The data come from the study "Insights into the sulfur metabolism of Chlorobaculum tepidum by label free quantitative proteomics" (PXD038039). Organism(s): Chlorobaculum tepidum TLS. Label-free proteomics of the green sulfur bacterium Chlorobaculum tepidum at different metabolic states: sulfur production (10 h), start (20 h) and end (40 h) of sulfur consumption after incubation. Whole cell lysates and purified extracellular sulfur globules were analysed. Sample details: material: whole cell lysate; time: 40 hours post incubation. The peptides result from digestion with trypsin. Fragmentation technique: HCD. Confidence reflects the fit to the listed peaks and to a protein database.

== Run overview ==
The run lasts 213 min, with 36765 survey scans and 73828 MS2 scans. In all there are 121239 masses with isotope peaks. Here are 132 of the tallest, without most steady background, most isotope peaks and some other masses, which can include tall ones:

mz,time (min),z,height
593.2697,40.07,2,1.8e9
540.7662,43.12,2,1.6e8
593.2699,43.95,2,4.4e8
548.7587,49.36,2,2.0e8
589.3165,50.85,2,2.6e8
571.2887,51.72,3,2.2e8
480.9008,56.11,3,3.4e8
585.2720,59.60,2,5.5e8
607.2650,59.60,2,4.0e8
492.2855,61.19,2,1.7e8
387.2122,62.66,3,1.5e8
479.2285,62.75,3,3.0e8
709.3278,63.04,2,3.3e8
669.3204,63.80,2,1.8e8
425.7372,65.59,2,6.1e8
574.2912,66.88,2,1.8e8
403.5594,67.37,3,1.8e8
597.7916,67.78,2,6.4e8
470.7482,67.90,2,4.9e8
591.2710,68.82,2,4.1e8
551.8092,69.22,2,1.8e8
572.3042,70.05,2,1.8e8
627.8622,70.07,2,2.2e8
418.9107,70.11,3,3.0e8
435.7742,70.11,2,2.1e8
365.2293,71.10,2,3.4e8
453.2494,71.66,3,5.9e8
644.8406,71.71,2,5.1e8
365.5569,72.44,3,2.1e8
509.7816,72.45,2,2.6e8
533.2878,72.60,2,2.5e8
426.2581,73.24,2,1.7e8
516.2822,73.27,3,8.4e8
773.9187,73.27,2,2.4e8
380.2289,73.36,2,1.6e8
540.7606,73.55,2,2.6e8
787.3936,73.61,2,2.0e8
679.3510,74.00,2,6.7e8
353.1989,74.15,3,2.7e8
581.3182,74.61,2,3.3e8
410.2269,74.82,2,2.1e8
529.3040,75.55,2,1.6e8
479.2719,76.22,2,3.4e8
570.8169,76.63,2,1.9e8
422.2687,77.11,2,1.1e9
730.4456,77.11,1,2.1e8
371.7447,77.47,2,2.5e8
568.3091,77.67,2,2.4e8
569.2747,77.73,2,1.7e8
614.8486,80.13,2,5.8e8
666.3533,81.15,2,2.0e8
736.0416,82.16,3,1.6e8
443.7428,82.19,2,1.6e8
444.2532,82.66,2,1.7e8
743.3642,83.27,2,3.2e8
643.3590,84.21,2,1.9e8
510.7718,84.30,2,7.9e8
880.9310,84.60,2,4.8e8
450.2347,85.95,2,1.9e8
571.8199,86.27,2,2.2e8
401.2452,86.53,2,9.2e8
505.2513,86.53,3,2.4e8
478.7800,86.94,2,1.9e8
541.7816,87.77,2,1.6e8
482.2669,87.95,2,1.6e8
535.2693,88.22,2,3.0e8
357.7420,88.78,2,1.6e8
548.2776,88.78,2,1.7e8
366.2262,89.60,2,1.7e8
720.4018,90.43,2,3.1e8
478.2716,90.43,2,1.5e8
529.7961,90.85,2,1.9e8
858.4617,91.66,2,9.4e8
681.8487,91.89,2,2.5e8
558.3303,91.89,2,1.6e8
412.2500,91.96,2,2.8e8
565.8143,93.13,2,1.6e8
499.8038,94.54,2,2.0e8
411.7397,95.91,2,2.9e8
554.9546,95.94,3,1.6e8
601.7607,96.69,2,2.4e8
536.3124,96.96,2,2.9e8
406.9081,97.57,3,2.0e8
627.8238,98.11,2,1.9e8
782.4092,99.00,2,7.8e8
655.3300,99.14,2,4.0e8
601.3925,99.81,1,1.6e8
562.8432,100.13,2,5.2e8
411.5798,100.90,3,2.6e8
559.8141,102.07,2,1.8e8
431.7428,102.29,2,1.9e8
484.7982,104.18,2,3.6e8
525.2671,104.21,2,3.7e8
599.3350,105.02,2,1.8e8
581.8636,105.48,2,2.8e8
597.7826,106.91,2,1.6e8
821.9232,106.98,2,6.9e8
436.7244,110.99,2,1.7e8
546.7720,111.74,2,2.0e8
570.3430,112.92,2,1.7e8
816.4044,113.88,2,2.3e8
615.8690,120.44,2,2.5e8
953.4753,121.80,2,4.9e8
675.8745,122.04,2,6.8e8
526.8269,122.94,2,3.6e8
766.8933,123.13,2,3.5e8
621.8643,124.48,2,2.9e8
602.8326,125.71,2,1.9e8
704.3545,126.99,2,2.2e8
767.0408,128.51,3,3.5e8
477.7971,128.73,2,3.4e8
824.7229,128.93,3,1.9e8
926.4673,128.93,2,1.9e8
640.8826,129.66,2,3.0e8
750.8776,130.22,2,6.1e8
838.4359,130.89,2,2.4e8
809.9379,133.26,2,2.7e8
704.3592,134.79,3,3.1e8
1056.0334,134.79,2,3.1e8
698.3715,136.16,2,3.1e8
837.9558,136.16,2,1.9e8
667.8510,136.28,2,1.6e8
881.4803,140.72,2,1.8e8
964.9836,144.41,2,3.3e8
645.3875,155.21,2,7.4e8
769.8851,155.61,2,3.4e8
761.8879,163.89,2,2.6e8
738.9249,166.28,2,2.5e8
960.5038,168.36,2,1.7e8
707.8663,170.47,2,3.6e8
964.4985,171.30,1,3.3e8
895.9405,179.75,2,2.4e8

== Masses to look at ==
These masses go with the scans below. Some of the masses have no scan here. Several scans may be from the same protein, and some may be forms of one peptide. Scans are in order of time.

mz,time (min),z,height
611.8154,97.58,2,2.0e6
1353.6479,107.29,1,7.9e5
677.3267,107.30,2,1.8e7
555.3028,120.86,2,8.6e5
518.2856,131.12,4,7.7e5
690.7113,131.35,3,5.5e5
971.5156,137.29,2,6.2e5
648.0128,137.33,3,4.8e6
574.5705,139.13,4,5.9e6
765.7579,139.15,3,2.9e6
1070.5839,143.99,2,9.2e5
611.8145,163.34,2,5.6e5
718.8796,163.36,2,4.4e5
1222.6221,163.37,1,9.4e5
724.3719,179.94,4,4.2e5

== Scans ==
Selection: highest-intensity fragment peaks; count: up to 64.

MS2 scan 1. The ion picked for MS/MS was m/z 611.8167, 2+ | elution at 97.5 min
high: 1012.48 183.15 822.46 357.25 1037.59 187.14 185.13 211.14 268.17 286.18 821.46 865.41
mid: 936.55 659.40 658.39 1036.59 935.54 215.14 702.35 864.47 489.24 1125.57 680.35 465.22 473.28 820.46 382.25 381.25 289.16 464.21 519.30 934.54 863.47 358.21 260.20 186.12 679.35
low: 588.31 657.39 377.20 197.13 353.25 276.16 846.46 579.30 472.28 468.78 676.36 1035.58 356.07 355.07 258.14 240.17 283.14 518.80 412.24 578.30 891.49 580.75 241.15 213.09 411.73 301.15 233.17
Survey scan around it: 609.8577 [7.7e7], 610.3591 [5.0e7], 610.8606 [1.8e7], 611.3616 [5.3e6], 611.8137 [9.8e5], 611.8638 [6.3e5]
Annotated peaks: 289.16 y3 +GGR | 489.24 y5 +AE | 588.31 y6 +V | 702.35 y7 +N | 865.41 y8 +Y | 1012.48 y9 +F | 1125.57 y10 +I | 211.14 b2 +PI | 358.21 b3 +F | 183.15 a2
Potential peptides: {"PIFYNVAEGGR": "very high"}
Protein: Glutamate synthase [NADPH] large chain (gltB, Q8KFC6)

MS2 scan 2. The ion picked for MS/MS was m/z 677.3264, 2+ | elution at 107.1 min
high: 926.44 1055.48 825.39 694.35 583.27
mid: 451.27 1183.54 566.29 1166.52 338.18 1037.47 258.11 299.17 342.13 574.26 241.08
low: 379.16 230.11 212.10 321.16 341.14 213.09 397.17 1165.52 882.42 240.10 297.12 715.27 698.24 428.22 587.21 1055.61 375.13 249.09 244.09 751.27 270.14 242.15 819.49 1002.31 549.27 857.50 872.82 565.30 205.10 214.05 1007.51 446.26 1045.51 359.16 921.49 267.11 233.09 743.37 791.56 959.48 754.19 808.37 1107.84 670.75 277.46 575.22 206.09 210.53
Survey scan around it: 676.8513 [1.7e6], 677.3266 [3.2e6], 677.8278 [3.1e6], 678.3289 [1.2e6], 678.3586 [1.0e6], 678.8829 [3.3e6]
Annotated peaks: 338.18 y2 +YR | 451.27 y3 +L | 566.29 y4 +D | 694.35 y5 +Q | 825.39 y6 +M | 926.44 y7 +T | 1055.48 y8 +E | 1183.54 y9 +Q | 299.17 b3 +GIQ | 428.22 b4 +E | 321.16 y2-NH3 | 549.27 y4-NH3 | 808.37 y6-NH3 | 1037.47 y8-H2O | 1165.52 y9-H2O | 1166.52 y9-NH3 | 583.27 y9-H2O 2+ | 205.10 TM-CO internal | 230.11 QE-CO internal | 233.09 TM internal | 240.10 QE-H2O internal | 242.15 IQ internal | 244.09 QD internal | 258.11 QE internal | 341.14 QET-H2O internal | 359.16 QET internal | 375.13 MQD internal
Potential peptides: {"GIQETMQDLYR": "very high"}
Protein: Glutamate synthase [NADPH] large chain (gltB, Q8KFC6)

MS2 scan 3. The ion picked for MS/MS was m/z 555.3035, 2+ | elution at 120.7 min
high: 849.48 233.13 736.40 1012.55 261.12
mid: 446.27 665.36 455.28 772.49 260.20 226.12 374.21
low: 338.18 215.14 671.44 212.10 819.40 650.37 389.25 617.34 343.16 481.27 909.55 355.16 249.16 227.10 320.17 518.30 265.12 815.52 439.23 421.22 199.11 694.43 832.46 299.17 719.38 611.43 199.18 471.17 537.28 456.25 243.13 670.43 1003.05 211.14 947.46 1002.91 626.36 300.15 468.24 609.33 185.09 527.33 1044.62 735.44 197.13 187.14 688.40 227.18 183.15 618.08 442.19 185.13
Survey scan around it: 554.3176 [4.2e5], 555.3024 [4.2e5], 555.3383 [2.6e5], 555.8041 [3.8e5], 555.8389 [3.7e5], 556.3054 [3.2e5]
Annotated peaks: 389.25 y3 +TIR | 518.30 y4 +E | 665.36 y5 +F | 736.40 y6 +A | 849.48 y7 +L | 1012.55 y8 +Y | 261.12 b2 +PY | 374.21 b3 +L | 832.46 y7-NH3 | 233.13 a2 | 185.13 LA internal | 187.14 TI-CO internal | 197.13 TI-H2O internal | 215.14 TI internal
Potential peptides: {"PYLAFETIR": "very high"}
Protein: Glutamate synthase [NADPH] large chain (gltB, Q8KFC6)

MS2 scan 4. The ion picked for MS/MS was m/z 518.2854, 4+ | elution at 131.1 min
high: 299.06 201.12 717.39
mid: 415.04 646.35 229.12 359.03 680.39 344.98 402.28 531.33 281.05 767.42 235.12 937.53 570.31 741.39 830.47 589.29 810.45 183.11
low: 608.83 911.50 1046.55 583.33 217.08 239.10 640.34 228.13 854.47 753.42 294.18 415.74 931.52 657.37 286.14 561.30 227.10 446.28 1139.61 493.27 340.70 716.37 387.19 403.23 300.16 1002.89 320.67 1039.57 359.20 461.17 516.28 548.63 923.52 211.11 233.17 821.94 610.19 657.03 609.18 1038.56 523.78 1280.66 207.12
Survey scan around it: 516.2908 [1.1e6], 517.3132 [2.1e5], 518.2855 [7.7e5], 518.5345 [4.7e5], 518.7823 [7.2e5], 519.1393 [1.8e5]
Annotated peaks: 402.28 y3 +VRK | 531.33 y4 +E | 646.35 y5 +D | 717.39 y6 +A | 359.20 y6 2+ | 830.47 y7 +L | 415.74 y7 2+ | 931.52 y8 +T | 1046.55 y9 +D | 523.78 y9 2+ | 608.83 y11 2+ +GL | 657.03 y18 3+ | 286.14 b3 +TPS | 741.39 b7 | 854.47 b8 +I | 911.50 b9 +G | 1139.61 b11 +LD | 570.31 b11 2+ | 561.30 b11-H2O 2+ | 228.13 GIG internal | 300.16 IEG internal | 387.19 GLDT internal | 640.34 PSRIEG internal | 657.37 y18 3+ iso1
Potential peptides: {"TPSRIEGIGLDTLADEVRK": "very high"}
Protein: Glutamate synthase [NADPH] large chain (gltB, Q8KFC6)

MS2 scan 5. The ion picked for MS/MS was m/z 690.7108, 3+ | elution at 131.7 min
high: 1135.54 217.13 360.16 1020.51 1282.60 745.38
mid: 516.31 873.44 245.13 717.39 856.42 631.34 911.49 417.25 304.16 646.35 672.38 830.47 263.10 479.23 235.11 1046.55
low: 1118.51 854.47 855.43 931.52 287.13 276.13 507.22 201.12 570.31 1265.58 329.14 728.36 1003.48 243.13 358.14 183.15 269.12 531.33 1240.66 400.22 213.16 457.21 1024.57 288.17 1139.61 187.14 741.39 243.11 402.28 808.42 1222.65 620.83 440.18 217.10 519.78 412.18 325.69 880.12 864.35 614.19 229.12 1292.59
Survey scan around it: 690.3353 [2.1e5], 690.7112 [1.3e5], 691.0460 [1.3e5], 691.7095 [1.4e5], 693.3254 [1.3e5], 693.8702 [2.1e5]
Same neutral mass as scan 4, at another charge. Shared peaks include scan 4's b11 2+, y3, y4, y5, y6, y7, y8 and y9.
Annotated peaks: 402.28 y3 +VRK | 531.33 y4 +E | 646.35 y5 +D | 717.39 y6 +A | 830.47 y7 +L | 931.52 y8 +T | 1046.55 y9 +D | 741.39 b7 | 854.47 b8 +I | 911.49 b9 +G | 1024.57 b10 +L | 1139.61 b11 +D | 570.31 b11 2+ | 1240.66 b12 +T | 620.83 b12 2+ | 1222.65 b12-H2O
Potential peptides: {"TPSRIEGIGLDTLADEVRK": "high"}
Protein: Glutamate synthase [NADPH] large chain (gltB, Q8KFC6)

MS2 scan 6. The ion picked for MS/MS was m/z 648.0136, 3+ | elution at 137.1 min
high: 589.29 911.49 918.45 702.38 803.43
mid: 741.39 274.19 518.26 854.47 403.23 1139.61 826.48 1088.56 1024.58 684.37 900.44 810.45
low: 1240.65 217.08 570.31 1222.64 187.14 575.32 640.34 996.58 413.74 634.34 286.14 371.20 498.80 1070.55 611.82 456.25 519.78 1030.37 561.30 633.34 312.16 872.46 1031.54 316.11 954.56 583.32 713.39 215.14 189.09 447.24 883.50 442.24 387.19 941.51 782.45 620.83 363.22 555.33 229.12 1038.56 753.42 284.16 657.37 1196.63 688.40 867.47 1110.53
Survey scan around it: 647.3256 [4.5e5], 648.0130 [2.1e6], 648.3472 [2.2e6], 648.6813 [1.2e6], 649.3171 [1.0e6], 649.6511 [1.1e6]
Against scan 5, this peptide measures about 128.09 Da lighter. The peaks in common include that scan's b7, b8, b9, b10, b11, b11 2+, b12 and b12 2+. Moved by the same mass: scan 5's y3 to 274.19 (y2 here), y4 to 403.23 (y3 here), y5 to 518.26 (y4 here), y6 to 589.29 (y5 here), y7 to 702.38 (y6 here).
Annotated peaks: 274.19 y2 +VR | 403.23 y3 +E | 518.26 y4 +D | 589.29 y5 +A | 702.38 y6 +L | 803.43 y7 +T | 918.45 y8 +D | 1031.54 y9 +L | 1088.56 y10 +G | 872.46 y16 2+ | 286.14 b3 +TPS | 442.24 b4 +R | 555.33 b5 +I | 684.37 b6 +E | 741.39 b7 +G | 371.20 b7 2+ | 854.47 b8 +I | 911.49 b9 +G | 456.25 b9 2+ | 1024.58 b10 +L | 1139.61 b11 +D | 570.31 b11 2+ | 1240.65 b12 +T | 620.83 b12 2+ | 900.44 y8-H2O | 1070.55 y10-H2O | 447.24 b9-H2O 2+ | 561.30 b11-H2O 2+ | 1222.64 b12-H2O | 611.82 b12-H2O 2+ | 713.39 a7 | 826.48 a8 | 883.50 a9 | 996.58 a10 | 187.14 TL-CO internal | 189.09 DT-CO internal | 215.14 TL internal | 217.08 DT internal | 229.12 LD internal | 316.11 ADE internal | 387.19 GLDT internal | 583.32 PSRIE internal | 640.34 PSRIEG internal
Potential peptides: {"TPSRIEGIGLDTLADEVR": "very high"}
Protein: Glutamate synthase [NADPH] large chain (gltB, Q8KFC6)

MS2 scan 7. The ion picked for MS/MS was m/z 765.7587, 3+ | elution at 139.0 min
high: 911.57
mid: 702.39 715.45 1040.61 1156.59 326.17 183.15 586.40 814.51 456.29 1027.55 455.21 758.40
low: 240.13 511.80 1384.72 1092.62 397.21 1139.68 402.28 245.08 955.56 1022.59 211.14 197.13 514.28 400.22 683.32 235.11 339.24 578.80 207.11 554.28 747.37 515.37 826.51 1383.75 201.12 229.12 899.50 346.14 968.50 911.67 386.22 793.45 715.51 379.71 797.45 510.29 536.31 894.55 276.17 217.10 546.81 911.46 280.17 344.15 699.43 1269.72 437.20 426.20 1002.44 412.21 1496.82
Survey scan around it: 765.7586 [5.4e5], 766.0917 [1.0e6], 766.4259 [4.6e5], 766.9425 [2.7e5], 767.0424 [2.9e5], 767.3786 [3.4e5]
Annotated peaks: 402.28 y3 +VKR | 515.37 y4 +I | 586.40 y5 +A | 715.45 y6 +E | 814.51 y7 +V | 911.57 y8 +P | 456.29 y8 2+ | 1040.61 y9 +E | 1139.68 y10 +V | 1383.75 y12 +DE | 1496.82 y13 +I | 797.45 y14 2+ +P | 235.11 b2 +FS | 702.39 b6 | 400.22 b7 2+ +P | 1027.55 b9 +ID | 514.28 b9 2+ | 1156.59 b10 +E | 578.80 b10 2+ | 894.55 y8-NH3 | 1022.59 y9-H2O | 511.80 y9-H2O 2+ | 217.10 b2-H2O | 346.14 b3-H2O | 207.11 a2 | 183.15 PI-CO internal | 197.13 PV internal | 201.12 ID-CO internal | 211.14 PI internal | 229.12 ID internal | 245.08 DE internal | 326.17 PID internal | 339.24 KPI internal | 344.15 DEV internal | 397.21 PVEA internal | 455.21 PIDE internal | 510.29 PVEAI internal | 536.31 PIPID internal | 554.28 PIDEV internal | 683.32 PIDEVE internal
Potential peptides: {"FSEKPIPIDEVEPVEAIVKR": "very high"}
Protein: Glutamate synthase [NADPH] large chain (gltB, Q8KFC6)

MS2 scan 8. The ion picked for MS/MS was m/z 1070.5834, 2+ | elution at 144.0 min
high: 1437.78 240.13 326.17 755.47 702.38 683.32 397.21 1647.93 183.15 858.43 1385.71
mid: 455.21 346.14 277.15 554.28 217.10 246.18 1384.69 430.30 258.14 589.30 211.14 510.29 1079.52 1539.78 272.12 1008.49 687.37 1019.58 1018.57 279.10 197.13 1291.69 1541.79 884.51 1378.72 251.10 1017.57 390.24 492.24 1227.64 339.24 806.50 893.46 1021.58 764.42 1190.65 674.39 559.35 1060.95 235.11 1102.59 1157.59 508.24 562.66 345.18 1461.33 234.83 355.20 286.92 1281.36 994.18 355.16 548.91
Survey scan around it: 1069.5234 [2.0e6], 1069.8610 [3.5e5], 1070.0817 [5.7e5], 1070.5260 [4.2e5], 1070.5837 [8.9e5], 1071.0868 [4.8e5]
Annotated peaks: 246.18 y2 +VK | 430.30 y4 +AI | 559.35 y5 +E | 755.47 y7 +PV | 884.51 y8 +E | 1227.64 y11 +DEV | 1437.78 y13 +PI | 1647.93 y15 +PI | 235.11 b2 +FS | 492.24 b4 +EK | 589.30 b5 +P | 702.38 b6 +I | 1384.69 b12 | 217.10 b2-H2O | 346.14 b3-H2O | 674.39 a6 | 326.17 PID internal | 339.24 KPI internal | 345.18 SEK internal | 355.20 EKP internal | 397.21 PVEA internal | 455.21 PIDE internal | 510.29 PVEAI internal | 554.28 PIDEV internal | 683.32 PIDEVE internal
Potential peptides: {"FSEKPIPIDEVEPVEAIVK at M+1": "very high"}
Protein: Glutamate synthase [NADPH] large chain (gltB, Q8KFC6)

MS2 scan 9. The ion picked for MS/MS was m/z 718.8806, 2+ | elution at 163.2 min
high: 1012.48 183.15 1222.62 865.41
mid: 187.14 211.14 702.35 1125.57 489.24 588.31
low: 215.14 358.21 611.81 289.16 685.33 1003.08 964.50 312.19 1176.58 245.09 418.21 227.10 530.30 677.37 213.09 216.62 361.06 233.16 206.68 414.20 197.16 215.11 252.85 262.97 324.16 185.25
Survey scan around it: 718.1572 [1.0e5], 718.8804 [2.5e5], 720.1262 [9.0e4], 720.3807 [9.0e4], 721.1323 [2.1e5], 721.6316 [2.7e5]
Against scan 1, the neutral mass is about 214.13 Da heavier. The peaks in common include scan 1's y3, y5, y6, y7, y8, y9 and y10.
Annotated peaks: 289.16 y3 +GGR | 418.21 y4 +E | 489.24 y5 +A | 588.31 y6 +V | 702.35 y7 +N | 865.41 y8 +Y | 1012.48 y9 +F | 1125.57 y10 +I | 1222.62 y11 +P | 611.81 y11 2+ | 215.14 b2 +TL | 312.19 b3 +P | 215.11 y2-NH3 | 685.33 y7-NH3 | 187.14 a2 | 183.15 LP-CO internal | 211.14 LP internal | 358.21 PIF internal | 414.20 NVAE internal
Potential peptides: {"TLPIFYNVAEGGR": "very high"}
Protein: Glutamate synthase [NADPH] large chain (gltB, Q8KFC6)

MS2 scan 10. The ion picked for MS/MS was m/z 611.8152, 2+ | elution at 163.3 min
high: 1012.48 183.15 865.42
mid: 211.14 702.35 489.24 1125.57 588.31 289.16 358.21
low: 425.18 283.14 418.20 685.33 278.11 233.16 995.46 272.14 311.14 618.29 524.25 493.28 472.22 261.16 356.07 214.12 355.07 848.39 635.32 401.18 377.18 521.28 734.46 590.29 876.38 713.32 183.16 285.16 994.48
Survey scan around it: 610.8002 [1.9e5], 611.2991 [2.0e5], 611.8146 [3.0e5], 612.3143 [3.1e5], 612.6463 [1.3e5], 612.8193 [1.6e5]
The same precursor as scan 1, but 66 min later. The peaks in common include that scan's b3, y3, y5, y6, y7, y8, y9 and y10.
Annotated peaks: 289.16 y3 +GGR | 418.20 y4 +E | 489.24 y5 +A | 588.31 y6 +V | 702.35 y7 +N | 865.42 y8 +Y | 1012.48 y9 +F | 1125.57 y10 +I | 211.14 b2 +PI | 358.21 b3 +F | 521.28 b4 +Y | 635.32 b5 +N | 272.14 y3-NH3 | 401.18 y4-NH3 | 472.22 y5-NH3 | 685.33 y7-NH3 | 848.39 y8-NH3 | 994.48 y9-H2O | 995.46 y9-NH3 | 618.29 b5-NH3 | 183.15 a2 | 493.28 a4 | 214.12 NV internal | 233.16 IF-CO internal | 261.16 IF internal | 278.11 YN internal | 283.14 FY-CO internal | 285.16 NVA internal | 311.14 FY internal | 377.18 YNV internal | 425.18 FYN internal | 524.25 FYNV internal
Potential peptides: {"PIFYNVAEGGR": "very high"}
Protein: Glutamate synthase [NADPH] large chain (gltB, Q8KFC6)

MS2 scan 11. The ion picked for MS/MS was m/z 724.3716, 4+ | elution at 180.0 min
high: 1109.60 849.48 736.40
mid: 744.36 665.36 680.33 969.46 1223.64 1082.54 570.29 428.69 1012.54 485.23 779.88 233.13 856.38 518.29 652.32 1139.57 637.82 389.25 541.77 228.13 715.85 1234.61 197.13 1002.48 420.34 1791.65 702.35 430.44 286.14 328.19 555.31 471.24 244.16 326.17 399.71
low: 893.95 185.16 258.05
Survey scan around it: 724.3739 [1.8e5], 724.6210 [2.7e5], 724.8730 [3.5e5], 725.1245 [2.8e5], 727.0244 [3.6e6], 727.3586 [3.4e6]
Relative to scan 3, the neutral mass is about 1784.86 Da heavier. The peaks in common include scan 3's y3, y4, y5, y6, y7 and y8.
Annotated peaks: 389.25 y3 +TIR | 518.29 y4 +E | 665.36 y5 +F | 736.40 y6 +A | 849.48 y7 +L | 1012.54 y8 +Y | 1109.60 y9 +P | 555.31 y9 2+ | 1223.64 y10 +N | 856.38 b7 | 428.69 b7 2+ | 969.46 b8 +L | 485.23 b8 2+ | 1082.54 b9 +I | 541.77 b9 2+ | 1139.57 b10 +G | 570.29 b10 2+ | 680.33 b12 2+ +YG | 715.85 b13 2+ +A | 744.36 b14 2+ +G | 779.88 b15 2+ +A | 228.13 IN internal
Potential peptides: {"TVHHFSM(ox)LIGYGAGAINPYLAFETIR": "very high"}
Protein: Glutamate synthase [NADPH] large chain (gltB, Q8KFC6)

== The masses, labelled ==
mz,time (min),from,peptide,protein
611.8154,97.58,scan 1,PIFYNVAEGGR,gltB
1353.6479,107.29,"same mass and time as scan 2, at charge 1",GIQETMQDLYR,gltB
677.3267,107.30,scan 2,GIQETMQDLYR,gltB
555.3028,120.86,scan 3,PYLAFETIR,gltB
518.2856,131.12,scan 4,TPSRIEGIGLDTLADEVRK,gltB
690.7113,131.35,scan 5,TPSRIEGIGLDTLADEVRK,gltB
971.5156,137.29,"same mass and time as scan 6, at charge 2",TPSRIEGIGLDTLADEVR,gltB
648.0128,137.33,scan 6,TPSRIEGIGLDTLADEVR,gltB
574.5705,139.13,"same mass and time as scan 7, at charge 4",FSEKPIPIDEVEPVEAIVKR,gltB
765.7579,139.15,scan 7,FSEKPIPIDEVEPVEAIVKR,gltB
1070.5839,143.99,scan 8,FSEKPIPIDEVEPVEAIVK at M+1,gltB
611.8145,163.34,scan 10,PIFYNVAEGGR,gltB
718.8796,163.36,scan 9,TLPIFYNVAEGGR,gltB
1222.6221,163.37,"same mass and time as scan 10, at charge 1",PIFYNVAEGGR,gltB
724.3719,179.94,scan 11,TVHHFSM(ox)LIGYGAGAINPYLAFETIR,gltB

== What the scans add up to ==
- Scans 1, 2, 3, 4, 5, 6, 7, 8, 9, 10 and 11: 9 peptides of Glutamate synthase [NADPH] large chain (gltB, Q8KFC6). These scans cover residues 596-619, 681-706, 771-789 and 868-887 of its 1538 residues.